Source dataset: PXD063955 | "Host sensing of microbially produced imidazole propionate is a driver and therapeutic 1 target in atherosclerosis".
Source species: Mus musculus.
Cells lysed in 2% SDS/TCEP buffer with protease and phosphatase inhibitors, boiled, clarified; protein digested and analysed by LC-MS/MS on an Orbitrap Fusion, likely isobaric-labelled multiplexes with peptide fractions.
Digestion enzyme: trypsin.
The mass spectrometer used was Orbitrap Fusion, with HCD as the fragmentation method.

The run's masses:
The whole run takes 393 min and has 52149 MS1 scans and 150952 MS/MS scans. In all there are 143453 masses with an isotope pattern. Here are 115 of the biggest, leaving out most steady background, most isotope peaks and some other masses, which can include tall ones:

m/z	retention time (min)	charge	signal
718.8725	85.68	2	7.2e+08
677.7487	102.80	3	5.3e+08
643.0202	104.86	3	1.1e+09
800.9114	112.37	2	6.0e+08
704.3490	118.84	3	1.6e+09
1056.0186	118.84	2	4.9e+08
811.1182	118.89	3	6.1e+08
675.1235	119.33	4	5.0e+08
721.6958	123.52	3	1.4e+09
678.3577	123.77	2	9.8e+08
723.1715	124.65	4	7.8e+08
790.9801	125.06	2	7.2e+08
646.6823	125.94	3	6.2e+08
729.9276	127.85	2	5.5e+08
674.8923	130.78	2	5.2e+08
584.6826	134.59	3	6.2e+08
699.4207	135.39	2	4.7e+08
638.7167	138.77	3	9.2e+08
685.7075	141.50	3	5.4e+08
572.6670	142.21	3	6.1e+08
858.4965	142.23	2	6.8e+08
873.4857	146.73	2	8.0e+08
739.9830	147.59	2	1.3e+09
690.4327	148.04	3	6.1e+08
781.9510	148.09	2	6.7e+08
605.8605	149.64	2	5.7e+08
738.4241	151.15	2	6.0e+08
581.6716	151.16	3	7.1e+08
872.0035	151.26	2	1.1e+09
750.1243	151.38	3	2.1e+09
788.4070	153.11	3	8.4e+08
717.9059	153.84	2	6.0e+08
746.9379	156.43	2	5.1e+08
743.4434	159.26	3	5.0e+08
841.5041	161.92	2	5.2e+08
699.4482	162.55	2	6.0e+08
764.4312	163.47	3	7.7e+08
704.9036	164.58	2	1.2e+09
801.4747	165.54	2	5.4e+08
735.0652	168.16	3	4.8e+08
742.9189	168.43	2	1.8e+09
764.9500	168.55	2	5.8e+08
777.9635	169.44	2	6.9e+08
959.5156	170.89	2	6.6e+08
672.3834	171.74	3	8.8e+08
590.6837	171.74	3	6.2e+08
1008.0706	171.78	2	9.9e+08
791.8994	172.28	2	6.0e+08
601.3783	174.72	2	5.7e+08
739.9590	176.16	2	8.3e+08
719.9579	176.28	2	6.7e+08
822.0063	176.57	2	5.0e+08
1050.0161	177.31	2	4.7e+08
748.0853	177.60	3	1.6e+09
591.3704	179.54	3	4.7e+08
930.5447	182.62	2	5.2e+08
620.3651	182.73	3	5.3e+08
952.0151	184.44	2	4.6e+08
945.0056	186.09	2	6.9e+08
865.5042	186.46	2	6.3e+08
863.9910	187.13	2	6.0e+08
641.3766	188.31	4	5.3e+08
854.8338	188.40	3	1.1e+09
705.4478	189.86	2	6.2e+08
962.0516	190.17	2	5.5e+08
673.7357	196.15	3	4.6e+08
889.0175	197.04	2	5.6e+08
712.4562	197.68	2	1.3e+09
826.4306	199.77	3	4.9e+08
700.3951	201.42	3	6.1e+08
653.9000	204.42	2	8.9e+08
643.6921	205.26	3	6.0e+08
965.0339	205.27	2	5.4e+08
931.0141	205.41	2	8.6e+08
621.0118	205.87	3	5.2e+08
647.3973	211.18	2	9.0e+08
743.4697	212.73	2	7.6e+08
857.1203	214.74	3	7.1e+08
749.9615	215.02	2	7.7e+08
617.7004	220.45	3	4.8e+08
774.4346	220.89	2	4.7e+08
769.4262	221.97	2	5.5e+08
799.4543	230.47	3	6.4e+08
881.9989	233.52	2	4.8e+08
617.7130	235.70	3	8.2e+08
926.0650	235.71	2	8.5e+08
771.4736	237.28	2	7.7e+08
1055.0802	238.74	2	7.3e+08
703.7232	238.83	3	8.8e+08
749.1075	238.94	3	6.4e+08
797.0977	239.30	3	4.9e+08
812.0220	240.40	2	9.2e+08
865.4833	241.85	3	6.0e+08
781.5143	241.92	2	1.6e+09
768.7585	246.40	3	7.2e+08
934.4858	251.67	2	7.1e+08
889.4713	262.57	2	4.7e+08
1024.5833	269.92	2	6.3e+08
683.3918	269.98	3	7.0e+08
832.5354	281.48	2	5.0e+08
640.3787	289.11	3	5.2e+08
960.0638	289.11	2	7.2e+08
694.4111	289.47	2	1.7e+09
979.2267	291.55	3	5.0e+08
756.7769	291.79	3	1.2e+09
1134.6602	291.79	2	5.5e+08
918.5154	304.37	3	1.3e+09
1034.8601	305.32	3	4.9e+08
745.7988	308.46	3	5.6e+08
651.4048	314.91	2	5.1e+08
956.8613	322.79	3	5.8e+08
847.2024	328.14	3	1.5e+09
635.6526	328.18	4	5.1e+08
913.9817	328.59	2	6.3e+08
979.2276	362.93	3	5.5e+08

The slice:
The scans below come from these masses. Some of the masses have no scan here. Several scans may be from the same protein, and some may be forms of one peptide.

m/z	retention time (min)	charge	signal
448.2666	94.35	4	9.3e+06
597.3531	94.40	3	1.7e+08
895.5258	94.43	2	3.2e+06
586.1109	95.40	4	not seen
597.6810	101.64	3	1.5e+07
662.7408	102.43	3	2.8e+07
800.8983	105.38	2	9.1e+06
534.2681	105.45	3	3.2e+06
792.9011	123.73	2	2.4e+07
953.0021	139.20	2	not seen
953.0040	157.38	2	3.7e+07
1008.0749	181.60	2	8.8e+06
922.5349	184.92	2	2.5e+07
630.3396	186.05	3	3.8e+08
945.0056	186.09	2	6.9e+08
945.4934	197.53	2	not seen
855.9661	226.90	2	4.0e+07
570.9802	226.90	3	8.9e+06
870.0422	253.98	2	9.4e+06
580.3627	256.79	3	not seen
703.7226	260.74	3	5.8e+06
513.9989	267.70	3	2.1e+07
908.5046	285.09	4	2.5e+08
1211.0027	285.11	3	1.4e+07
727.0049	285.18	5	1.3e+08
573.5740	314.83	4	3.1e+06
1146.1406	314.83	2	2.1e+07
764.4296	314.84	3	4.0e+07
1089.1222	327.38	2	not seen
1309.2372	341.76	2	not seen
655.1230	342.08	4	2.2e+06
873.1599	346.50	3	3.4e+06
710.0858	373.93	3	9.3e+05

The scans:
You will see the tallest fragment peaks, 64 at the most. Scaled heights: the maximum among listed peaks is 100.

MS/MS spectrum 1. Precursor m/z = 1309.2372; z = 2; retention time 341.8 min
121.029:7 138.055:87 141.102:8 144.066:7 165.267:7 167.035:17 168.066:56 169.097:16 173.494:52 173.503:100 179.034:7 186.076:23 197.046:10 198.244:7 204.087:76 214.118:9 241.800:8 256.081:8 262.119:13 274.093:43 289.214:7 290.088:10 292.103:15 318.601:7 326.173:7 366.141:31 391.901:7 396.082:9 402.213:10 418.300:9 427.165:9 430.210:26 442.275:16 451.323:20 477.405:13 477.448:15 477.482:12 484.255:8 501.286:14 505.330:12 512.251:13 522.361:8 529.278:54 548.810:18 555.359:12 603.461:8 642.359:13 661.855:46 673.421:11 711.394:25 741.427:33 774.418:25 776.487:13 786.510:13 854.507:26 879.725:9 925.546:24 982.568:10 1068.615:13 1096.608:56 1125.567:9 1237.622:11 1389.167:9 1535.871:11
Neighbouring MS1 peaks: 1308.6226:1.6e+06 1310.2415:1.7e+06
Potential peptides: {"(tmtpro)-HIADLAGNPEVILPVPAFNVIN": 0.90}
Source protein: Alpha-enolase (Eno1, P17182)
Ions assigned: 774.418 [y7]; 442.275 [b1]; 555.359 [b2]; 741.427 [b4]; 854.507 [b5]; 925.546 [b6]; 982.568 [b7]; 1096.608 [b8]; 711.394 [b11 2+]; 1068.615 [a8]

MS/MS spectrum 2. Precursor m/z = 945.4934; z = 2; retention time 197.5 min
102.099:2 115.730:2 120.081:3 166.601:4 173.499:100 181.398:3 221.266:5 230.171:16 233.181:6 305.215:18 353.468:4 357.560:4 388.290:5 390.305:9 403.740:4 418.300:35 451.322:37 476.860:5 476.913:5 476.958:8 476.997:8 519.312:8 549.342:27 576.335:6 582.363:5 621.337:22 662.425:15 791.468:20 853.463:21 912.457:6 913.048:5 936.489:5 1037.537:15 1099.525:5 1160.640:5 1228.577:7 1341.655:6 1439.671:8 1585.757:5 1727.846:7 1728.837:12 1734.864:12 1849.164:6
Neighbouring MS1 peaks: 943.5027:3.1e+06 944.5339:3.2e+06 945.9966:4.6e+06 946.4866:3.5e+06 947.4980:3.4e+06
Potential peptides: {"(tmtpro)-LMIEMDGTEN(deam)K(tmtpro)": 0.99}
Source protein: Alpha-enolase (Eno1, P17182)
Ions assigned: 451.322 [y1]; 853.463 [y5]; 1099.525 [y7]; 1228.577 [y8]; 1341.655 [y9]; 418.300 [b1]; 549.342 [b2]; 662.425 [b3]; 791.468 [b4]; 1037.537 [b6]; 1439.671 [b10]; 390.305 [a1]; 936.489 [parent-H2O 2+]; 305.215 [whole tag]

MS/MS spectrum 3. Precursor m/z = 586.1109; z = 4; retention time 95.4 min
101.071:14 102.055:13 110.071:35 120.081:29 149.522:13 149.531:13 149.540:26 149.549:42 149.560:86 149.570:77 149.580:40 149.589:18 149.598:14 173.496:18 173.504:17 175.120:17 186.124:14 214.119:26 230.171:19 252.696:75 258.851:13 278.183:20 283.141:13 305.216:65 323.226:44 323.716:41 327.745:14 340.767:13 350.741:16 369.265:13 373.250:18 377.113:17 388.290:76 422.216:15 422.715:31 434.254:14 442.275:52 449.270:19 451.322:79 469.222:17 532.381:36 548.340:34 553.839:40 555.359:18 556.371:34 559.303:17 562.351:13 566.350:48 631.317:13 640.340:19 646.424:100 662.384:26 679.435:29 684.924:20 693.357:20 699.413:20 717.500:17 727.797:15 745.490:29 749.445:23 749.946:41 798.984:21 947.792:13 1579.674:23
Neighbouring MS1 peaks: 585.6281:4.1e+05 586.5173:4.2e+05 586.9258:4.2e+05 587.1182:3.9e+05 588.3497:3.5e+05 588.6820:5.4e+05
Potential peptides: {"K(tmtpro)VNVVEQEK(tmtpro)IDK(tmtpro)": 0.98}
Source protein: Alpha-enolase (Eno1, P17182)
Ions assigned: 451.322 [y1]; 566.350 [y2]; 679.435 [y3]; 556.371 [y4 2+]; 684.924 [y6 2+]; 749.445 [y7 2+]; 798.984 [y8 2+]; 532.381 [b2]; 646.424 [b3]; 323.716 [b3 2+]; 745.490 [b4]; 373.250 [b4 2+]; 548.340 [y2-H2O]; 717.500 [a4]; 101.071 [Q immonium]; 102.055 [E immonium]; 305.216 [whole tag]; 749.946 [y7 2+ iso1]

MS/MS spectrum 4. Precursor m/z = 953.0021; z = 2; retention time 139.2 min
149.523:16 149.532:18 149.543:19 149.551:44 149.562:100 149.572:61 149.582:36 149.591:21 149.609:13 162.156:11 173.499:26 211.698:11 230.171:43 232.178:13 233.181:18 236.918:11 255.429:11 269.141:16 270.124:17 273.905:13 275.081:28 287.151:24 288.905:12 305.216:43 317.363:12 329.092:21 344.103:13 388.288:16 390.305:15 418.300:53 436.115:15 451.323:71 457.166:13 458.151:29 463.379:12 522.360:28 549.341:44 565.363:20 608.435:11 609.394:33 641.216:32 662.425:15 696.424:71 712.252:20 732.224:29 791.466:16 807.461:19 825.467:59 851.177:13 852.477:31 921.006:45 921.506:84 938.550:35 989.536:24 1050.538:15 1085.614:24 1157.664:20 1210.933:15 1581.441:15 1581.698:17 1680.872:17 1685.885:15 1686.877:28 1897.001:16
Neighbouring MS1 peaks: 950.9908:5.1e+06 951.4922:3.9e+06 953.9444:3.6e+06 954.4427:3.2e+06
Relative to scan 2, the neutral mass is about 15.02 Da heavier. Shared peaks include that scan's b1, b2, b3, b4 and y1.
Potential peptides: {"(tmtpro)-LMIEM(ox)DGTENK(tmtpro)": 0.99}
Source protein: Alpha-enolase (Eno1, P17182)
Ions assigned: 451.323 [y1]; 565.363 [y2]; 852.477 [y5]; 418.300 [b1]; 549.341 [b2]; 662.425 [b3]; 791.466 [b4]; 1050.538 [y7-CH4SO]; 989.536 [b6-CH4SO]; 390.305 [a1]; 921.006 [parent-CH4SO 2+]; 305.216 [whole tag]; 921.506 [parent-CH4SO 2+ iso1]

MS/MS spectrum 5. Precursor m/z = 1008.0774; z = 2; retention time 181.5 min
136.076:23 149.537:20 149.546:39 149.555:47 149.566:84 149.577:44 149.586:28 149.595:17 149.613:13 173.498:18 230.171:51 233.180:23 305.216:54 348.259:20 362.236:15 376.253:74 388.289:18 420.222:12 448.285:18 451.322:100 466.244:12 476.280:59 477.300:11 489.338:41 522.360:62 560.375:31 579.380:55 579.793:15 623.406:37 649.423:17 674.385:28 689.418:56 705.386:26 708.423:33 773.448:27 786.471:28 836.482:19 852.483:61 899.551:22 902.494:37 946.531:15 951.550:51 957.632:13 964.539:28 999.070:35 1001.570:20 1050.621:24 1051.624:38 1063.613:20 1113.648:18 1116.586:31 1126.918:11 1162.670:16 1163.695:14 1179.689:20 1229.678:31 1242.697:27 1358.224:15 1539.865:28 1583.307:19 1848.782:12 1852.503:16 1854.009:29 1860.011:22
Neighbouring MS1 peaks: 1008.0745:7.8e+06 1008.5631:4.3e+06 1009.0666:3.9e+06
Potential peptides: {"(tmtpro)-GNPTVEVDLYTAK(tmtpro)": 0.90, "(tmtpro)-ALAEYVVQQEGAK(tmtpro) via the M+1 peak": 0.05}
More than one peptide fits the precursor and some of the fragments.
Source protein: Alpha-enolase (Eno1, P17182) (or a close relative)
Ions assigned, taking the likeliest candidate: 451.322 [y1]; 522.360 [y2]; 623.406 [y3]; 786.471 [y4]; 899.551 [y5]; 1113.648 [y7]; 1242.697 [y8]; 1539.865 [y11]; 362.236 [b1]; 476.280 [b2]; 674.385 [b4]; 773.448 [b5]; 902.494 [b6]; 1001.570 [b7]; 1116.586 [b8]; 1229.678 [b9]; 448.285 [a2]; 999.070 [parent-H2O 2+]; 136.076 [Y immonium]; 305.216 [whole tag]

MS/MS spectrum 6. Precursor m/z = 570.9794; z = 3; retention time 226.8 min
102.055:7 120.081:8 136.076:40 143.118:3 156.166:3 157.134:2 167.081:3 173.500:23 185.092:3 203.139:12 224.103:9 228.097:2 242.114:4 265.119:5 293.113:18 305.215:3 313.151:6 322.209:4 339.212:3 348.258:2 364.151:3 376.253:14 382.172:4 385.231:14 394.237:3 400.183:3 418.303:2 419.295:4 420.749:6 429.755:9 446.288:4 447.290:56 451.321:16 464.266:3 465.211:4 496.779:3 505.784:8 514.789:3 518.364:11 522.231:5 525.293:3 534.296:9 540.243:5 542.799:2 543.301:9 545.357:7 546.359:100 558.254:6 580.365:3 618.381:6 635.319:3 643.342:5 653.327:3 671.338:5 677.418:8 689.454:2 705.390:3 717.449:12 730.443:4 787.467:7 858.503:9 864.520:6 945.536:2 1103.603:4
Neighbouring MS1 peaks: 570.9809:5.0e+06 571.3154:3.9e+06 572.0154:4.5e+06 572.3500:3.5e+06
Potential peptides: {"(tmtpro)-AAVPSGASTGIYEAL": 0.99}
Source protein: Alpha-enolase (Eno1, P17182) (or a close relative)
Ions assigned: 203.139 [y2]; 376.253 [b1]; 447.290 [b2]; 546.359 [b3]; 730.443 [b5]; 787.467 [b6]; 858.503 [b7]; 945.536 [b8]; 1103.603 [b10]; 348.258 [a1]; 419.295 [a2]; 518.364 [a3]; 167.081 [PS-H2O internal]; 185.092 [PS internal]; 224.103 [PSG-H2O internal]; 242.114 [PSG internal]; 265.119 [YE-CO internal]; 293.113 [YE internal]; 313.151 [PSGA internal]; 364.151 [YEA internal]; 400.183 [PSGAS internal]; 102.055 [E immonium]; 136.076 [Y immonium]; 305.215 [whole tag]

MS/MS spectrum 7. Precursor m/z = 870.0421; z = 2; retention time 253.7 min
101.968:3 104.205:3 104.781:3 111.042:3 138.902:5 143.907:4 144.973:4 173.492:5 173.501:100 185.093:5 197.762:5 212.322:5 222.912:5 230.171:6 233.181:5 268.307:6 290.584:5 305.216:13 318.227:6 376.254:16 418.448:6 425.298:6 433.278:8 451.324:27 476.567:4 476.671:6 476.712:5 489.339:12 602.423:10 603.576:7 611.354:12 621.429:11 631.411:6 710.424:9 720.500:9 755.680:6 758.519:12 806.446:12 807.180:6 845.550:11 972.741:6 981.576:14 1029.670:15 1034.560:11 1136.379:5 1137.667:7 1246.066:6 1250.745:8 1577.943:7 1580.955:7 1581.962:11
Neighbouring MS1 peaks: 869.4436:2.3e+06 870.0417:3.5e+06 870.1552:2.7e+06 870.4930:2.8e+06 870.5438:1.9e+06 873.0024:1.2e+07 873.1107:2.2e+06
Potential peptides: {"(tmtpro)-AILGVSLAVC(cam)K(tmtpro)": 0.99}
Source protein: Alpha-enolase (Eno1, P17182) (or a close relative)
Ions assigned: 451.324 [y1]; 611.354 [y2]; 710.424 [y3]; 981.576 [y6]; 1137.667 [y8]; 1250.745 [y9]; 376.254 [b1]; 489.339 [b2]; 602.423 [b3]; 758.519 [b5]; 845.550 [b6]; 1029.670 [b8]; 305.216 [whole tag]

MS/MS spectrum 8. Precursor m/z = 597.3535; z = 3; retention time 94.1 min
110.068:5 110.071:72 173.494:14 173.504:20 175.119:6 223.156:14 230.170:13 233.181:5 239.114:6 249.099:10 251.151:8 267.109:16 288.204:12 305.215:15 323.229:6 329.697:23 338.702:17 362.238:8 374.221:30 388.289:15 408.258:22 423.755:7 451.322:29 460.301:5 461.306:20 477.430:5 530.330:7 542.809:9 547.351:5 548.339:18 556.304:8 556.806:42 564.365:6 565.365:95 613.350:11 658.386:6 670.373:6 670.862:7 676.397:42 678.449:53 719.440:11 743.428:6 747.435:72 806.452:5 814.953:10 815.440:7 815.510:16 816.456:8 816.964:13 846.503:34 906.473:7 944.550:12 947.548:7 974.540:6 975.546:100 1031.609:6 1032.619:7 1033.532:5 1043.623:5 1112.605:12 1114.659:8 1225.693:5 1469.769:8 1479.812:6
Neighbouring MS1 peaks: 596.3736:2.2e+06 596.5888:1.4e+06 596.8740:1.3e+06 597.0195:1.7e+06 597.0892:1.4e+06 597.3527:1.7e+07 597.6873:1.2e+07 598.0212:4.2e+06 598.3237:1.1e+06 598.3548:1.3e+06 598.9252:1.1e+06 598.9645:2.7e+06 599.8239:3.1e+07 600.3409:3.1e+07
Potential peptides: {"(tmtpro)-GVSQAVEHINK(tmtpro)": 0.99}
Source protein: Alpha-enolase (Eno1, P17182)
Ions assigned: 451.322 [y1]; 565.365 [y2]; 678.449 [y3]; 815.510 [y4]; 408.258 [y4 2+]; 944.550 [y5]; 1043.623 [y6]; 1114.659 [y7]; 362.238 [b1]; 461.306 [b2]; 548.339 [b3]; 676.397 [b4]; 747.435 [b5]; 846.503 [b6]; 975.546 [b7]; 1112.605 [b8]; 556.806 [b8 2+]; 1225.693 [b9]; 613.350 [b9 2+]; 670.373 [b10 2+]; 547.351 [y2-H2O]; 530.330 [b3-H2O]; 658.386 [b4-H2O]; 719.440 [a5]; 947.548 [a7]; 223.156 [HI-CO internal]; 239.114 [EH-CO internal]; 249.099 [EH-H2O internal]; 251.151 [HI internal]; 267.109 [EH internal]; 110.071 [H immonium]; 305.215 [whole tag]

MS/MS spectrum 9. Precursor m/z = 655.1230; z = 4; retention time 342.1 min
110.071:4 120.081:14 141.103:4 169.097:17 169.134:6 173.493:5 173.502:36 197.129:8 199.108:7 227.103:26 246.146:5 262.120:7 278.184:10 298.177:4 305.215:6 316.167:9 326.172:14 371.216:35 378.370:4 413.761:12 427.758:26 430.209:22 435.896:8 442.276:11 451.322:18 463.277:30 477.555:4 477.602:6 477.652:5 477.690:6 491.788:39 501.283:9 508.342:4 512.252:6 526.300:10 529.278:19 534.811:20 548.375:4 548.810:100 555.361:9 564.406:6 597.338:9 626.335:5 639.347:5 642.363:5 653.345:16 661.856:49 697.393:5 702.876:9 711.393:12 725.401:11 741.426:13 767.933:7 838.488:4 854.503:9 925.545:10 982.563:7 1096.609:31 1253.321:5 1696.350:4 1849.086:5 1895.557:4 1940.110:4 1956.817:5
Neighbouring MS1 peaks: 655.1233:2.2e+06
Same neutral mass as scan 1, in a different charge state and at about the same time. Recurring here: scan 1's b1, b2, b4, b5, b6, b7, b8 and b11 2+.
Potential peptides: {"(tmtpro)-HIADLAGNPEVILPVPAFNVIN": 0.99}
Source protein: Alpha-enolase (Eno1, P17182)
Ions assigned: 246.146 [y2]; 442.276 [b1]; 555.361 [b2]; 278.184 [b2 2+]; 741.426 [b4]; 371.216 [b4 2+]; 854.503 [b5]; 427.758 [b5 2+]; 925.545 [b6]; 463.277 [b6 2+]; 982.563 [b7]; 491.788 [b7 2+]; 1096.609 [b8]; 548.810 [b8 2+]; 597.338 [b9 2+]; 661.856 [b10 2+]; 711.393 [b11 2+]; 767.933 [b12 2+]; 653.345 [b10-NH3 2+]; 702.876 [b11-NH3 2+]; 141.103 [PA-CO internal]; 169.097 [PA internal]; 169.134 [PV-CO internal]; 197.129 [PV internal]; 199.108 [PE-CO internal]; 227.103 [PE internal]; 262.120 [FN internal]; 316.167 [PAF internal]; 326.172 [PEV internal]; 430.209 [PAFN internal]; 529.278 [PAFNV internal]; 626.335 [PVPAFN internal]; 642.363 [PAFNVI internal]; 110.071 [H immonium]; 120.081 [F immonium]; 305.215 [whole tag]

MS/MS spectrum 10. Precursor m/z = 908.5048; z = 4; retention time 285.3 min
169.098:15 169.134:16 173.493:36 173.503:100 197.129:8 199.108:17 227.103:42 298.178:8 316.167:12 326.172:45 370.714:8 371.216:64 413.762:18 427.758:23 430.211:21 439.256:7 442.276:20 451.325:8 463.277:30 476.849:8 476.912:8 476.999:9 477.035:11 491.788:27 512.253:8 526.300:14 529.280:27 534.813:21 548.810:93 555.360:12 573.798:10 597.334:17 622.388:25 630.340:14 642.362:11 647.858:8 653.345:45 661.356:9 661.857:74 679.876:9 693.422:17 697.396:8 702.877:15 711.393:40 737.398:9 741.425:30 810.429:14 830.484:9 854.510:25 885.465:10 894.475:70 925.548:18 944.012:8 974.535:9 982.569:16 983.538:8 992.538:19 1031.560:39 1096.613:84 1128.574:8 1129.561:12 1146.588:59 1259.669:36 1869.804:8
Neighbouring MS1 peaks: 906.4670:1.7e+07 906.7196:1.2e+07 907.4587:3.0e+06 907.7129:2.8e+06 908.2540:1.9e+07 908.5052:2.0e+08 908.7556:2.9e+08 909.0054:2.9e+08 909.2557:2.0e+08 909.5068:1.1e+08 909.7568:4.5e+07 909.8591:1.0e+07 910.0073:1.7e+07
Relative to scan 9, this peptide measures about 1013.53 Da heavier. Recurring here: that scan's b6 2+, b7, b7 2+, b8, b8 2+, b9 2+, b10 2+ and b11 2+. Shifted by that mass: scan 9's y2 to 1259.669 (y10 here).
Potential peptides: {"(tmtpro)-HIADLAGNPEVILPVPAFNVIN(deam)GGSHAGNK(tmtpro)": 0.99}
Source protein: Alpha-enolase (Eno1, P17182)
Ions assigned: 451.325 [y1]; 622.388 [y3]; 693.422 [y4]; 830.484 [y5]; 974.535 [y7]; 1031.560 [y8]; 1146.588 [y9]; 573.798 [y9 2+]; 1259.669 [y10]; 630.340 [y10 2+]; 679.876 [y11 2+]; 810.429 [y13 2+]; 894.475 [y15 2+]; 944.012 [y16 2+]; 992.538 [y17 2+]; 442.276 [b1]; 555.360 [b2]; 741.425 [b4]; 371.216 [b4 2+]; 854.510 [b5]; 427.758 [b5 2+]; 925.548 [b6]; 463.277 [b6 2+]; 982.569 [b7]; 491.788 [b7 2+]; 1096.613 [b8]; 548.810 [b8 2+]; 597.334 [b9 2+]; 661.857 [b10 2+]; 711.393 [b11 2+]; 1128.574 [y9-H2O]; 1129.561 [y9-NH3]; 885.465 [y15-H2O 2+]; 983.538 [y17-H2O 2+]; 653.345 [b10-NH3 2+]; 702.877 [b11-NH3 2+]; 169.098 [PA internal]; 169.134 [PV-CO internal]; 197.129 [PV internal]; 199.108 [PE-CO internal]; 227.103 [PE internal]; 316.167 [PAF internal]; 326.172 [PEV internal]; 430.211 [PAFN internal]; 439.256 [PEVI internal]; 529.280 [PAFNV internal]; 642.362 [PAFNVI internal]

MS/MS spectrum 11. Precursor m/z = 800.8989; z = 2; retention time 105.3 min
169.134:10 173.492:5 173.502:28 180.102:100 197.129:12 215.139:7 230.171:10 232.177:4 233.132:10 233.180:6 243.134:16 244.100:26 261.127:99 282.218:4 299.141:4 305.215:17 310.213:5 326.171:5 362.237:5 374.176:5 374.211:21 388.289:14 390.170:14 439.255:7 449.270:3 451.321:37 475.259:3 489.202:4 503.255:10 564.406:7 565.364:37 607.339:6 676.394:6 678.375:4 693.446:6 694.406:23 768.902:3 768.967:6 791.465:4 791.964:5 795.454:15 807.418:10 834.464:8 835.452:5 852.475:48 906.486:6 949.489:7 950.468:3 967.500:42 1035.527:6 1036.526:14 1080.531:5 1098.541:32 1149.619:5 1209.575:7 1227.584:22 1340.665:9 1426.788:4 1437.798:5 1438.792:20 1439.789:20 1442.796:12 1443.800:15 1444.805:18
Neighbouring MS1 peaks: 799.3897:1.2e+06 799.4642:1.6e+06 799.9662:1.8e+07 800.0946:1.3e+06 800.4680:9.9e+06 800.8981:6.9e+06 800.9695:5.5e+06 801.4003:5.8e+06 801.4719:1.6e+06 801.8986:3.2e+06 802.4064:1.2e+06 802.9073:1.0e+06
Against scan 4, the neutral mass is about 304.21 Da lighter. The peaks in common include that scan's y1, y2 and y5.
Potential peptides: {"LM(ox)IEMDGTENK(tmtpro)": 0.99}
Source protein: Alpha-enolase (Eno1, P17182)
Ions assigned: 451.321 [y1]; 565.364 [y2]; 694.406 [y3]; 795.454 [y4]; 852.475 [y5]; 967.500 [y6]; 1098.541 [y7]; 1227.584 [y8]; 1340.665 [y9]; 261.127 [b2]; 374.211 [b3]; 503.255 [b4]; 676.394 [y3-H2O]; 834.464 [y5-H2O]; 835.452 [y5-NH3]; 949.489 [y6-H2O]; 950.468 [y6-NH3]; 1080.531 [y7-H2O]; 1209.575 [y8-H2O]; 197.129 [b2-CH4SO]; 310.213 [b3-CH4SO]; 439.255 [b4-CH4SO]; 233.132 [a2]; 475.259 [a4]; 768.902 [parent-CH4SO 2+]; 215.139 [IE-CO internal]; 243.134 [IE internal]; 374.176 [IEM internal]; 390.170 [M(ox)IE internal]; 489.202 [IEMD internal]; 305.215 [whole tag]

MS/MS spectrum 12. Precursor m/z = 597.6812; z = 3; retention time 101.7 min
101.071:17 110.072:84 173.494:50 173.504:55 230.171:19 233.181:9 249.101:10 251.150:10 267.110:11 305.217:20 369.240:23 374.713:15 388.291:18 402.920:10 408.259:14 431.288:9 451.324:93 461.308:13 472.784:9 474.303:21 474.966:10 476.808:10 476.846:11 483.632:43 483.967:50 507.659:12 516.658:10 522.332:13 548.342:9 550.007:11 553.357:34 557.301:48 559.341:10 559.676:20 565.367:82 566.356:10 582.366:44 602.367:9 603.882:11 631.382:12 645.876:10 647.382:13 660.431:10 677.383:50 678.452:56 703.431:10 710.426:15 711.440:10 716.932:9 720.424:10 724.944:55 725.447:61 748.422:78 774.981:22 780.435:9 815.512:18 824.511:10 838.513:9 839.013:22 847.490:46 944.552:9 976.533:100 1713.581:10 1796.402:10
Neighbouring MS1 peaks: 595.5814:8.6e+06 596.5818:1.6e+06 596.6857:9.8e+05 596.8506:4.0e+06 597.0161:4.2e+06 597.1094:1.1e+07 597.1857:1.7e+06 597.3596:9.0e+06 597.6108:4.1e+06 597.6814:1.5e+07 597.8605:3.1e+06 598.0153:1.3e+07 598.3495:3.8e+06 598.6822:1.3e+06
Against scan 8, this peptide measures about 0.98 Da heavier. Recurring here: that scan's b2, b3, y1, y2, y3, y4, y4 2+ and y5. Shifted by that mass, divided by the ion's charge: that scan's b4 to 677.383, b5 to 748.422, b6 to 847.490, b7 to 976.533, b8 2+ to 557.301.
Potential peptides: {"(tmtpro)-GVSQ(deam)AVEHINK(tmtpro)": 0.98}
Source protein: Alpha-enolase (Eno1, P17182)
Ions assigned: 451.324 [y1]; 565.367 [y2]; 678.452 [y3]; 815.512 [y4]; 408.259 [y4 2+]; 944.552 [y5]; 472.784 [y5 2+]; 461.308 [b2]; 548.342 [b3]; 677.383 [b4]; 748.422 [b5]; 847.490 [b6]; 976.533 [b7]; 557.301 [b8 2+]; 720.424 [a5]; 249.101 [EH-H2O internal]; 251.150 [HI internal]; 267.110 [EH internal]; 110.072 [H immonium]; 305.217 [whole tag]

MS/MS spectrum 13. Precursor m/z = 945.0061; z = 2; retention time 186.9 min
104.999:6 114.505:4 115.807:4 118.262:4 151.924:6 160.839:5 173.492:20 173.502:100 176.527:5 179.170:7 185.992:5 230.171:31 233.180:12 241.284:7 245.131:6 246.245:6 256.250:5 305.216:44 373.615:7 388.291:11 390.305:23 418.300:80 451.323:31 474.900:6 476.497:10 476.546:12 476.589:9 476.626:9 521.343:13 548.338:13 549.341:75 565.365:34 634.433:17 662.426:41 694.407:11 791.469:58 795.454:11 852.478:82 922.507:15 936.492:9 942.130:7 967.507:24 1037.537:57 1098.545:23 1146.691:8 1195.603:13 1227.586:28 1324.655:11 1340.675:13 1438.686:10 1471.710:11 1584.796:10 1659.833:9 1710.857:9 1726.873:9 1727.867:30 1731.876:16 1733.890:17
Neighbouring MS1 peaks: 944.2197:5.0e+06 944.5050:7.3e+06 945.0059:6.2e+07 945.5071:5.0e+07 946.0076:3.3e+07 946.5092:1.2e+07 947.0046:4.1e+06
Relative to scan 2, the neutral mass is about 0.97 Da lighter. Recurring here: scan 2's b1, b2, b3, b4, b6 and y1. Shifted by that mass: scan 2's b10 to 1438.686, y5 to 852.478, y7 to 1098.545, y8 to 1227.586, y9 to 1340.675.
Potential peptides: {"(tmtpro)-LMIEMDGTENK(tmtpro)": 0.99}
Source protein: Alpha-enolase (Eno1, P17182)
Ions assigned: 451.323 [y1]; 565.365 [y2]; 694.407 [y3]; 795.454 [y4]; 852.478 [y5]; 967.507 [y6]; 1098.545 [y7]; 1227.586 [y8]; 1340.675 [y9]; 1471.710 [y10]; 418.300 [b1]; 549.341 [b2]; 662.426 [b3]; 791.469 [b4]; 922.507 [b5]; 1037.537 [b6]; 1195.603 [b8]; 1324.655 [b9]; 1438.686 [b10]; 548.338 [y2-NH3]; 390.305 [a1]; 521.343 [a2]; 634.433 [a3]; 936.492 [parent-NH3 2+]; 245.131 [MI internal]; 305.216 [whole tag]

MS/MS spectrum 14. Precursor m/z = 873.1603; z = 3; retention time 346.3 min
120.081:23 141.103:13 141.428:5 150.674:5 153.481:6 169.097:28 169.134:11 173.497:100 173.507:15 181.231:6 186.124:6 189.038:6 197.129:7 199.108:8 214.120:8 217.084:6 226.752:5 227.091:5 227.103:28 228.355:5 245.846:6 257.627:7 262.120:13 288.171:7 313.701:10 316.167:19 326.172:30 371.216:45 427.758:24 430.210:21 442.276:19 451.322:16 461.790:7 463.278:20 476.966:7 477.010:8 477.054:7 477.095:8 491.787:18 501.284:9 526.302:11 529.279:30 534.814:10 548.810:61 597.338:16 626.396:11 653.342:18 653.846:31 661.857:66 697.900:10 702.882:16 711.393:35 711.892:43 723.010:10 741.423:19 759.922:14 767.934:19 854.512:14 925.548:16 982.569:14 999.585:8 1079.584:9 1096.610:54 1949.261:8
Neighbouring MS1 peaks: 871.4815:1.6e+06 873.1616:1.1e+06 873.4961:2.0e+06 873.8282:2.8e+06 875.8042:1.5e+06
Same neutral mass as scan 1, at another charge, but 5 min later. Recurring here: scan 1's b1, b4, b5, b6, b7, b8 and b11 2+.
Potential peptides: {"(tmtpro)-HIADLAGNPEVILPVPAFNVIN": 0.99}
Source protein: Alpha-enolase (Eno1, P17182)
Ions assigned: 442.276 [b1]; 626.396 [b3]; 313.701 [b3 2+]; 741.423 [b4]; 371.216 [b4 2+]; 854.512 [b5]; 427.758 [b5 2+]; 925.548 [b6]; 463.278 [b6 2+]; 982.569 [b7]; 491.787 [b7 2+]; 1096.610 [b8]; 548.810 [b8 2+]; 597.338 [b9 2+]; 661.857 [b10 2+]; 711.393 [b11 2+]; 767.934 [b12 2+]; 1079.584 [b8-NH3]; 653.342 [b10-NH3 2+]; 702.882 [b11-NH3 2+]; 141.103 [PA-CO internal]; 169.097 [PA internal]; 169.134 [PV-CO internal]; 186.124 [NV-CO internal]; 197.129 [PV internal]; 199.108 [PE-CO internal]; 214.120 [NV internal]; 227.103 [PE internal]; 262.120 [FN internal]; 316.167 [PAF internal]; 326.172 [PEV internal]; 430.210 [PAFN internal]; 529.279 [PAFNV internal]; 120.081 [F immonium]; 711.892 [b11 2+ iso1]

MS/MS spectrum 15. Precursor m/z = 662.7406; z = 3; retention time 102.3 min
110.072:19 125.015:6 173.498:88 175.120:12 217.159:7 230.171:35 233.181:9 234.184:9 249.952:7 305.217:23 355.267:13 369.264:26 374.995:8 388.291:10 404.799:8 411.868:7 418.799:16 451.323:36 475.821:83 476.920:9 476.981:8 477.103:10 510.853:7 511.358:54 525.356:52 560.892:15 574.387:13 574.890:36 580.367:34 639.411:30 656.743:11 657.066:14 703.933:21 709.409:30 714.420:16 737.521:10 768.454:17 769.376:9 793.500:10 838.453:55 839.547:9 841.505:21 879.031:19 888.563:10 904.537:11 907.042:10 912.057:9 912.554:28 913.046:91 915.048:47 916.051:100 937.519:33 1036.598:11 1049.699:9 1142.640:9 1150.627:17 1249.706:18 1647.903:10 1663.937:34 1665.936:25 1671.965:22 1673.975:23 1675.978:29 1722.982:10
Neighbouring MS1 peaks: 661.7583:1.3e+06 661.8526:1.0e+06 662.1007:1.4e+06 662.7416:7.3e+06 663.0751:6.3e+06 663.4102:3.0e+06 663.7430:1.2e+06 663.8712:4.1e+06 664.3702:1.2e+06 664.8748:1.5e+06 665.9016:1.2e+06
Potential peptides: {"(tmtpro)-K(tmtpro)VNVVEQ(deam)EK(tmtpro)": 0.99}
Source protein: Alpha-enolase (Eno1, P17182)
Ions assigned: 451.323 [y1]; 580.367 [y2]; 709.409 [y3]; 838.453 [y4]; 937.519 [y5]; 1036.598 [y6]; 1150.627 [y7]; 1249.706 [y8]; 737.521 [b1]; 369.264 [b1 2+]; 418.799 [b2 2+]; 475.821 [b3 2+]; 1049.699 [b4]; 525.356 [b4 2+]; 574.890 [b5 2+]; 639.411 [b6 2+]; 703.933 [b7 2+]; 768.454 [b8 2+]; 656.743 [parent-H2O 3+]; 657.066 [parent-NH3 3+]; 305.217 [whole tag]

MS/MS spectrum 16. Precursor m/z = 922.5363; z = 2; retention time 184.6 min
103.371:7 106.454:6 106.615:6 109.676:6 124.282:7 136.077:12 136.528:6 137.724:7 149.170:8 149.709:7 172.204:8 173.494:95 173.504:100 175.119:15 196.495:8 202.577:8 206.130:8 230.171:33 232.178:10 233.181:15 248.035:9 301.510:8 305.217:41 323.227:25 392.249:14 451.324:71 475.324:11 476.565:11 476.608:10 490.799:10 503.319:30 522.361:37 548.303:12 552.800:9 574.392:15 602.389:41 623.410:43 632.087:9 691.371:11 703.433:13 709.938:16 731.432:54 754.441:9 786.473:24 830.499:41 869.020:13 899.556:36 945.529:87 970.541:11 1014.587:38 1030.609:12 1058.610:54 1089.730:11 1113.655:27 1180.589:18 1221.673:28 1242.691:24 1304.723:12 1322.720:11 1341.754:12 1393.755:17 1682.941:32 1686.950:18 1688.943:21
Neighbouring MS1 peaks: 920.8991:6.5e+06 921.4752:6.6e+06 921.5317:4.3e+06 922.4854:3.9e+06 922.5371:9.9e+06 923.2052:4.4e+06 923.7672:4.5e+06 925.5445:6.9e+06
Compared with scan 5, the neutral mass is about 171.08 Da lighter. The peaks in common include that scan's y1, y2, y3, y4, y5, y7 and y8. Moved by the same mass: that scan's b7 to 830.499 (b5 here), b9 to 1058.610 (b7 here).
Potential peptides: {"(tmtpro)-PTVEVDLYTAK(tmtpro)": 0.99}
Source protein: Alpha-enolase (Eno1, P17182) (or a close relative)
Ions assigned: 451.324 [y1]; 522.361 [y2]; 623.410 [y3]; 786.473 [y4]; 899.556 [y5]; 1014.587 [y6]; 1113.655 [y7]; 1242.691 [y8]; 1341.754 [y9]; 503.319 [b2]; 602.389 [b3]; 731.432 [b4]; 830.499 [b5]; 945.529 [b6]; 1058.610 [b7]; 1221.673 [b8]; 1322.720 [b9]; 1393.755 [b10]; 1304.723 [b9-H2O]; 475.324 [a2]; 574.392 [a3]; 703.433 [a4]; 136.077 [Y immonium]; 305.217 [whole tag]

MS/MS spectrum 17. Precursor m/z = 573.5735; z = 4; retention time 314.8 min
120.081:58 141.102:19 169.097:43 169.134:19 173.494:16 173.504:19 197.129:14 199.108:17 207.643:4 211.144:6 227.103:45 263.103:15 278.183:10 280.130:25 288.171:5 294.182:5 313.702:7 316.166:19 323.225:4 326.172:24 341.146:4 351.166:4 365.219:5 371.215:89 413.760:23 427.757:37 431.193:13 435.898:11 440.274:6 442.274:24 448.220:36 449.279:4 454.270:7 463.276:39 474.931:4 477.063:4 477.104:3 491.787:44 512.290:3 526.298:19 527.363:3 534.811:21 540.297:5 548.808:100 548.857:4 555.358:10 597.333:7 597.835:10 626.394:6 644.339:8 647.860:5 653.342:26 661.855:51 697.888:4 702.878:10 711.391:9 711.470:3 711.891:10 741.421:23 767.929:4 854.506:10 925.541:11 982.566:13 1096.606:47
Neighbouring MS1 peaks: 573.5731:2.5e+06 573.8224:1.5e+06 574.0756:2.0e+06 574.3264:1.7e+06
Against scan 14, the neutral mass is about 326.19 Da lighter. The peaks in common include that scan's b7, b7 2+, b8, b8 2+, b9 2+, b10 2+, b11 2+ and b12 2+.
Potential peptides: {"(tmtpro)-HIADLAGNPEVILPVPAFN": 0.99}
Source protein: Alpha-enolase (Eno1, P17182)
Ions assigned: 280.130 [y2]; 351.166 [y3]; 448.220 [y4]; 644.339 [y6]; 442.274 [b1]; 555.358 [b2]; 278.183 [b2 2+]; 626.394 [b3]; 313.702 [b3 2+]; 741.421 [b4]; 371.215 [b4 2+]; 854.506 [b5]; 427.757 [b5 2+]; 925.541 [b6]; 463.276 [b6 2+]; 982.566 [b7]; 491.787 [b7 2+]; 1096.606 [b8]; 548.808 [b8 2+]; 597.333 [b9 2+]; 661.855 [b10 2+]; 711.391 [b11 2+]; 767.929 [b12 2+]; 263.103 [y2-NH3]; 431.193 [y4-NH3]; 454.270 [b6-H2O 2+]; 540.297 [b8-NH3 2+]; 653.342 [b10-NH3 2+]; 702.878 [b11-NH3 2+]; 527.363 [a2]; 141.102 [PA-CO internal]; 169.097 [PA internal]; 169.134 [PV-CO internal]; 197.129 [PV internal]; 199.108 [PE-CO internal]; 211.144 [LP internal]; 227.103 [PE internal]; 294.182 [PVP internal]; 316.166 [PAF internal]; 326.172 [PEV internal]; 341.146 [NPE internal]; 365.219 [PVPA internal]; 512.290 [PVPAF internal]; 120.081 [F immonium]; 597.835 [b9 2+ iso1]; 711.891 [b11 2+ iso1]

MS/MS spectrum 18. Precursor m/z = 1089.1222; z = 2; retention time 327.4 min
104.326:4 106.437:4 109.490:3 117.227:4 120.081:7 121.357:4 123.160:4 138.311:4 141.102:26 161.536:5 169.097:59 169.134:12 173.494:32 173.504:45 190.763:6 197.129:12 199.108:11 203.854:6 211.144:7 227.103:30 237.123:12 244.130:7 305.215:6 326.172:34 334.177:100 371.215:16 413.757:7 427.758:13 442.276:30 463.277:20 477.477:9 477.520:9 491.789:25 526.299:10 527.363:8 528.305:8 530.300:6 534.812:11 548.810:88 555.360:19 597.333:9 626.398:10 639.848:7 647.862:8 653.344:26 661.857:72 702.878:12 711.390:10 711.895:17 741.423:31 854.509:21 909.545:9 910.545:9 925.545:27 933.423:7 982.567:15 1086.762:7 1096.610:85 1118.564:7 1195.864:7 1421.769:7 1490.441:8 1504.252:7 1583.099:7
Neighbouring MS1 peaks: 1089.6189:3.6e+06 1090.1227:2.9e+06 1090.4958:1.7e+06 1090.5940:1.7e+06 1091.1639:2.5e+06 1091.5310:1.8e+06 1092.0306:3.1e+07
Compared with scan 17, the neutral mass is about 114.04 Da lighter. Recurring here: scan 17's b4, b5, b6, b7, b8, b9 2+, b10 2+ and b11 2+. Moved by the same mass: that scan's y3 to 237.123 (y2 here), y4 to 334.177 (y3 here), y6 to 530.300 (y5 here).
Potential peptides: {"(tmtpro)-HIADLAGNPEVILPVPAF": 0.99}
Source protein: Alpha-enolase (Eno1, P17182)
Ions assigned: 237.123 [y2]; 334.177 [y3]; 530.300 [y5]; 442.276 [b1]; 555.360 [b2]; 626.398 [b3]; 741.423 [b4]; 854.509 [b5]; 925.545 [b6]; 982.567 [b7]; 1096.610 [b8]; 597.333 [b9 2+]; 661.857 [b10 2+]; 1421.769 [b11]; 711.390 [b11 2+]; 653.344 [b10-NH3 2+]; 702.878 [b11-NH3 2+]; 527.363 [a2]; 141.102 [PA-CO internal]; 169.097 [PA internal]; 169.134 [PV-CO internal]; 197.129 [PV internal]; 199.108 [PE-CO internal]; 211.144 [LP internal]; 227.103 [PE internal]; 326.172 [PEV internal]; 120.081 [F immonium]; 305.215 [whole tag]; 711.895 [b11 2+ iso1]

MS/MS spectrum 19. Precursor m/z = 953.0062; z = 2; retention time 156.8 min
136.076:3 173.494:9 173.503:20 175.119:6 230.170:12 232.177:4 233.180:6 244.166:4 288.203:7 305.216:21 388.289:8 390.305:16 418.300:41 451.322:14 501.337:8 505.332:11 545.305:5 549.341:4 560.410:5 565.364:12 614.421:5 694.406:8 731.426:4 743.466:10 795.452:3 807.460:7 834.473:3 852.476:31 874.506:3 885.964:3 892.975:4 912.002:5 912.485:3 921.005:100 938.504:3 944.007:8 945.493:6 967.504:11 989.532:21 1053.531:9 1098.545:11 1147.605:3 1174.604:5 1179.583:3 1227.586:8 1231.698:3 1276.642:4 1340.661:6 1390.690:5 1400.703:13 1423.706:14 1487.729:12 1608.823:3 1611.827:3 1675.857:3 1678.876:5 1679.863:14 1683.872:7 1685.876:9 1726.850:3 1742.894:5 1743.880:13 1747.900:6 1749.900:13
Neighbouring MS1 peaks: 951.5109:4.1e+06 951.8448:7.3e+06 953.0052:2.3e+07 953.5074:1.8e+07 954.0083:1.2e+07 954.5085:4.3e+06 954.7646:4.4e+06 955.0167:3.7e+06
The same precursor as scan 4, but 18 min later. A modification may sit on another residue here, which would move the fragments between the two sites. Shared peaks include scan 4's b1, y1, y2 and y5.
Potential peptides: {"(tmtpro)-LM(ox)IEMDGTENK(tmtpro)": 0.99}
Source protein: Alpha-enolase (Eno1, P17182)
Ions assigned: 451.322 [y1]; 565.364 [y2]; 694.406 [y3]; 795.452 [y4]; 852.476 [y5]; 967.504 [y6]; 1098.545 [y7]; 1227.586 [y8]; 418.300 [b1]; 807.460 [b4]; 938.504 [b5]; 1053.531 [b6]; 834.473 [y5-H2O]; 1423.706 [y10-CH4SO]; 501.337 [b2-CH4SO]; 614.421 [b3-CH4SO]; 743.466 [b4-CH4SO]; 874.506 [b5-CH4SO]; 989.532 [b6-CH4SO]; 1147.605 [b8-CH4SO]; 1276.642 [b9-CH4SO]; 1390.690 [b10-CH4SO]; 390.305 [a1]; 921.005 [parent-CH4SO 2+]; 944.007 [parent-H2O 2+]; 305.216 [whole tag]

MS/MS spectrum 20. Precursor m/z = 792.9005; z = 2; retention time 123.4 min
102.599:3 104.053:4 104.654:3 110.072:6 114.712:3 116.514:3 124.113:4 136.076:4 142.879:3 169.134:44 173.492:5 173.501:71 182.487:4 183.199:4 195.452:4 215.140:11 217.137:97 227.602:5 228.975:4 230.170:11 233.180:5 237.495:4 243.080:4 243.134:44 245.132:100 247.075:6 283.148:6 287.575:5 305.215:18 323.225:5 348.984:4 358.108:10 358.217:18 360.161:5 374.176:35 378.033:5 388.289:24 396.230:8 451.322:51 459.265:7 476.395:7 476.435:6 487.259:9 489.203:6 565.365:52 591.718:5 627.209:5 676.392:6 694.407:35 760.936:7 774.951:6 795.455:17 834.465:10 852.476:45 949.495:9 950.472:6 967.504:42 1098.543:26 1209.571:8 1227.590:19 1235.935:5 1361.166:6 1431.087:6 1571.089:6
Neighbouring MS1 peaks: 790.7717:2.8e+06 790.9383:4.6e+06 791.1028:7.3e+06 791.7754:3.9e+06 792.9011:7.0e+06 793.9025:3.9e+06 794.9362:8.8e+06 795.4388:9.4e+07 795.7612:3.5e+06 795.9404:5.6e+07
Compared with scan 13, this peptide measures about 304.21 Da lighter. Recurring here: scan 13's y1, y2, y3, y4, y5, y6, y7 and y8. Moved by the same mass: scan 13's b2 to 245.132, b3 to 358.217, b4 to 487.259.
Potential peptides: {"LMIEMDGTENK(tmtpro)": 0.99}
Source protein: Alpha-enolase (Eno1, P17182)
Ions assigned: 451.322 [y1]; 565.365 [y2]; 694.407 [y3]; 795.455 [y4]; 852.476 [y5]; 967.504 [y6]; 1098.543 [y7]; 1227.590 [y8]; 245.132 [b2]; 358.217 [b3]; 487.259 [b4]; 676.392 [y3-H2O]; 834.465 [y5-H2O]; 949.495 [y6-H2O]; 950.472 [y6-NH3]; 1209.571 [y8-H2O]; 217.137 [a2]; 459.265 [a4]; 215.140 [IE-CO internal]; 243.134 [IE internal]; 247.075 [MD internal]; 374.176 [MIE internal]; 489.203 [IEMD internal]; 104.053 [M immonium]; 305.215 [whole tag]

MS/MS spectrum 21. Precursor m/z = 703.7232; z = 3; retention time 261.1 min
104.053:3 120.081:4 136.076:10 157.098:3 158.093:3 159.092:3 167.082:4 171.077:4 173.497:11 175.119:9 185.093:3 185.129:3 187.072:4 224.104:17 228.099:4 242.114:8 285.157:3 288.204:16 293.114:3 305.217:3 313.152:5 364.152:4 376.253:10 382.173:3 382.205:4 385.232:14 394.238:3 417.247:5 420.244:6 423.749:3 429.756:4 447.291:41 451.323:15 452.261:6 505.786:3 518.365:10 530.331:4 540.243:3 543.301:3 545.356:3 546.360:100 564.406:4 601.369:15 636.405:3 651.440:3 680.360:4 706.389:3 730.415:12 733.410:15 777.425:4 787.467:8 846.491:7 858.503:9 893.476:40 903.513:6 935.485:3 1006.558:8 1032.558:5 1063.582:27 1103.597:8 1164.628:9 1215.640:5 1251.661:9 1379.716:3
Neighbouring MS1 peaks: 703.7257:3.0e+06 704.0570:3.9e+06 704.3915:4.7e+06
Compared with scan 6, this peptide measures about 398.23 Da heavier. Shared peaks include that scan's b1, b2, b3, b6, b7 and b10. Shifted by that mass: scan 6's y2 to 601.369 (y5 here).
Potential peptides: {"(tmtpro)-AAVPSGASTGIYEALELR": 0.99}
Source protein: Alpha-enolase (Eno1, P17182) (or a close relative)
Ions assigned: 175.119 [y1]; 288.204 [y2]; 417.247 [y3]; 530.331 [y4]; 601.369 [y5]; 730.415 [y6]; 893.476 [y7]; 1006.558 [y8]; 1063.582 [y9]; 1164.628 [y10]; 1251.661 [y11]; 1379.716 [y13]; 376.253 [b1]; 447.291 [b2]; 546.360 [b3]; 787.467 [b6]; 858.503 [b7]; 1103.597 [b10]; 158.093 [y1-NH3]; 518.365 [a3]; 157.098 [PS-CO internal]; 167.082 [PS-H2O internal]; 185.093 [PS internal]; 185.129 [AL internal]; 224.104 [PSG-H2O internal]; 242.114 [PSG internal]; 293.114 [YE internal]; 313.152 [PSGA internal]; 364.152 [YEA internal]; 136.076 [Y immonium]; 305.217 [whole tag]

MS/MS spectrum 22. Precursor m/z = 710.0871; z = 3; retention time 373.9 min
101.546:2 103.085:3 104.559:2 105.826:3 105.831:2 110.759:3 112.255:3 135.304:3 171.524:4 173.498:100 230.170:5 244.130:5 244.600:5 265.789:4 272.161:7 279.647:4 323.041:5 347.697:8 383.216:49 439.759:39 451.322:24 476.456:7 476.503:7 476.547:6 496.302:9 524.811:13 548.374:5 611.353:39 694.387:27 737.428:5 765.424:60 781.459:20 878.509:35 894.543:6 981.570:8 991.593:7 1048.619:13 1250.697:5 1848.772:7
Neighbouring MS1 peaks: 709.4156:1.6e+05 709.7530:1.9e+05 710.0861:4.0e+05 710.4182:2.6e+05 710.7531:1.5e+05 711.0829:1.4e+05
Against scan 7, the neutral mass is about 389.17 Da heavier. Recurring here: scan 7's y1, y2 and y6. Moved by the same mass: that scan's b1 to 765.424 (b5 here), b2 to 878.509 (b6 here), b3 to 991.593 (b7 here).
Potential peptides: {"(tmtpro)-FGANAILGVSLAVC(cam)K(tmtpro)": 0.99}
Source protein: Alpha-enolase (Eno1, P17182) (or a close relative)
Ions assigned: 451.322 [y1]; 611.353 [y2]; 781.459 [y4]; 894.543 [y5]; 981.570 [y6]; 694.387 [b4]; 765.424 [b5]; 878.509 [b6]; 991.593 [b7]; 1048.619 [b8]; 737.428 [a5]; 244.130 [GVS internal]; 272.161 [SLA internal]

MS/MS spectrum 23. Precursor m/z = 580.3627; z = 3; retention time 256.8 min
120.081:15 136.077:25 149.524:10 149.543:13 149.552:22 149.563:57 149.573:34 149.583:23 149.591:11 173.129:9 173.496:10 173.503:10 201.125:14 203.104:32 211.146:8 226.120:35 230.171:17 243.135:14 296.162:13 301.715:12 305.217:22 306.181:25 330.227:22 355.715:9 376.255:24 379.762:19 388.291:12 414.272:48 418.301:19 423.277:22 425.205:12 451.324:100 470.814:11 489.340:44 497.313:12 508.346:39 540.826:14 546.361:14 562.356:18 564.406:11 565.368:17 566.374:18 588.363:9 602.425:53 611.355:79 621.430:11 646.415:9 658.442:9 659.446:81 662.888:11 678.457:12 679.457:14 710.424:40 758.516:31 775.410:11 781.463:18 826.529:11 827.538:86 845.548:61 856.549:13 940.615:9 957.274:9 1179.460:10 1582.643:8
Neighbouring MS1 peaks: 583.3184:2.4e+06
The same neutral mass as scan 7, at another charge, but 3 min later. Recurring here: scan 7's b1, b2, b3, b5, b6, y1, y2 and y3.
Potential peptides: {"(tmtpro)-AILGVSLAVC(cam)K(tmtpro)": 0.99}
Source protein: Alpha-enolase (Eno1, P17182) (or a close relative)
Ions assigned: 451.324 [y1]; 611.355 [y2]; 306.181 [y2 2+]; 710.424 [y3]; 355.715 [y3 2+]; 781.463 [y4]; 540.826 [y7 2+]; 376.255 [b1]; 489.340 [b2]; 602.425 [b3]; 659.446 [b4]; 758.516 [b5]; 845.548 [b6]; 827.538 [b6-H2O]; 940.615 [b7-H2O]; 173.129 [SL-CO internal]; 201.125 [SL internal]; 305.217 [whole tag]

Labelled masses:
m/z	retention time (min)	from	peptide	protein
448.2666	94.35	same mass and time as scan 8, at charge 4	(tmtpro)-GVSQAVEHINK(tmtpro)	Eno1
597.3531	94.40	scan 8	(tmtpro)-GVSQAVEHINK(tmtpro)	Eno1
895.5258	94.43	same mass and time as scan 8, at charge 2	(tmtpro)-GVSQAVEHINK(tmtpro)	Eno1
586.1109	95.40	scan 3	K(tmtpro)VNVVEQEK(tmtpro)IDK(tmtpro)	Eno1
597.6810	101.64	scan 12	(tmtpro)-GVSQ(deam)AVEHINK(tmtpro)	Eno1
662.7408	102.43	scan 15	(tmtpro)-K(tmtpro)VNVVEQ(deam)EK(tmtpro)	Eno1
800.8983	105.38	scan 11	LM(ox)IEMDGTENK(tmtpro)	Eno1
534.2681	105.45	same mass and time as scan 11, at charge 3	LM(ox)IEMDGTENK(tmtpro)	Eno1
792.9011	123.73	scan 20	LMIEMDGTENK(tmtpro)	Eno1
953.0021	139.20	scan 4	(tmtpro)-LMIEM(ox)DGTENK(tmtpro)	Eno1
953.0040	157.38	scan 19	(tmtpro)-LM(ox)IEMDGTENK(tmtpro)	Eno1
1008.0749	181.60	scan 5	(tmtpro)-GNPTVEVDLYTAK(tmtpro)	Eno1 (or a close relative)
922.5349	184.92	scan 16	(tmtpro)-PTVEVDLYTAK(tmtpro)	Eno1 (or a close relative)
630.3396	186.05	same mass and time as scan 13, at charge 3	(tmtpro)-LMIEMDGTENK(tmtpro)	Eno1
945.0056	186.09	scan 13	(tmtpro)-LMIEMDGTENK(tmtpro)	Eno1
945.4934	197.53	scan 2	(tmtpro)-LMIEMDGTEN(deam)K(tmtpro)	Eno1
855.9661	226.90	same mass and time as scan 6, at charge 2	(tmtpro)-AAVPSGASTGIYEAL	Eno1 (or a close relative)
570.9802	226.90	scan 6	(tmtpro)-AAVPSGASTGIYEAL	Eno1 (or a close relative)
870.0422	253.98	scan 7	(tmtpro)-AILGVSLAVC(cam)K(tmtpro)	Eno1 (or a close relative)
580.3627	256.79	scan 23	(tmtpro)-AILGVSLAVC(cam)K(tmtpro)	Eno1 (or a close relative)
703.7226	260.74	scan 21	(tmtpro)-AAVPSGASTGIYEALELR	Eno1 (or a close relative)
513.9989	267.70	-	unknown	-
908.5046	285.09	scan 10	(tmtpro)-HIADLAGNPEVILPVPAFNVIN(deam)GGSHAGNK(tmtpro)	Eno1
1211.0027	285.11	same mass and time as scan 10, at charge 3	(tmtpro)-HIADLAGNPEVILPVPAFNVIN(deam)GGSHAGNK(tmtpro)	Eno1
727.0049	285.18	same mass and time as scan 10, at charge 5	(tmtpro)-HIADLAGNPEVILPVPAFNVIN(deam)GGSHAGNK(tmtpro)	Eno1
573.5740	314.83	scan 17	(tmtpro)-HIADLAGNPEVILPVPAFN	Eno1
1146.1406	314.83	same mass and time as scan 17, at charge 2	(tmtpro)-HIADLAGNPEVILPVPAFN	Eno1
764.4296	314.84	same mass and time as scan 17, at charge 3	(tmtpro)-HIADLAGNPEVILPVPAFN	Eno1
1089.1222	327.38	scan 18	(tmtpro)-HIADLAGNPEVILPVPAF	Eno1
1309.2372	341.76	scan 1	(tmtpro)-HIADLAGNPEVILPVPAFNVIN	Eno1
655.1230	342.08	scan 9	(tmtpro)-HIADLAGNPEVILPVPAFNVIN	Eno1
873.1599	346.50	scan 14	(tmtpro)-HIADLAGNPEVILPVPAFNVIN	Eno1
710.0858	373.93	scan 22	(tmtpro)-FGANAILGVSLAVC(cam)K(tmtpro)	Eno1 (or a close relative)

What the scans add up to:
- Scans 1, 2, 3, 4, 5, 6, 7, 8, 9, 10, 11, 12, 13, 14, 15, 16, 17, 18, 19, 20, 21, 22 and 23: 14 peptides of Alpha-enolase (Eno1, P17182). These scans cover residues 16-28, 33-50, 61-71, 81-103, 106-120 and 133-162 of its 434 residues. 6 of the peptides could also come from a close relative.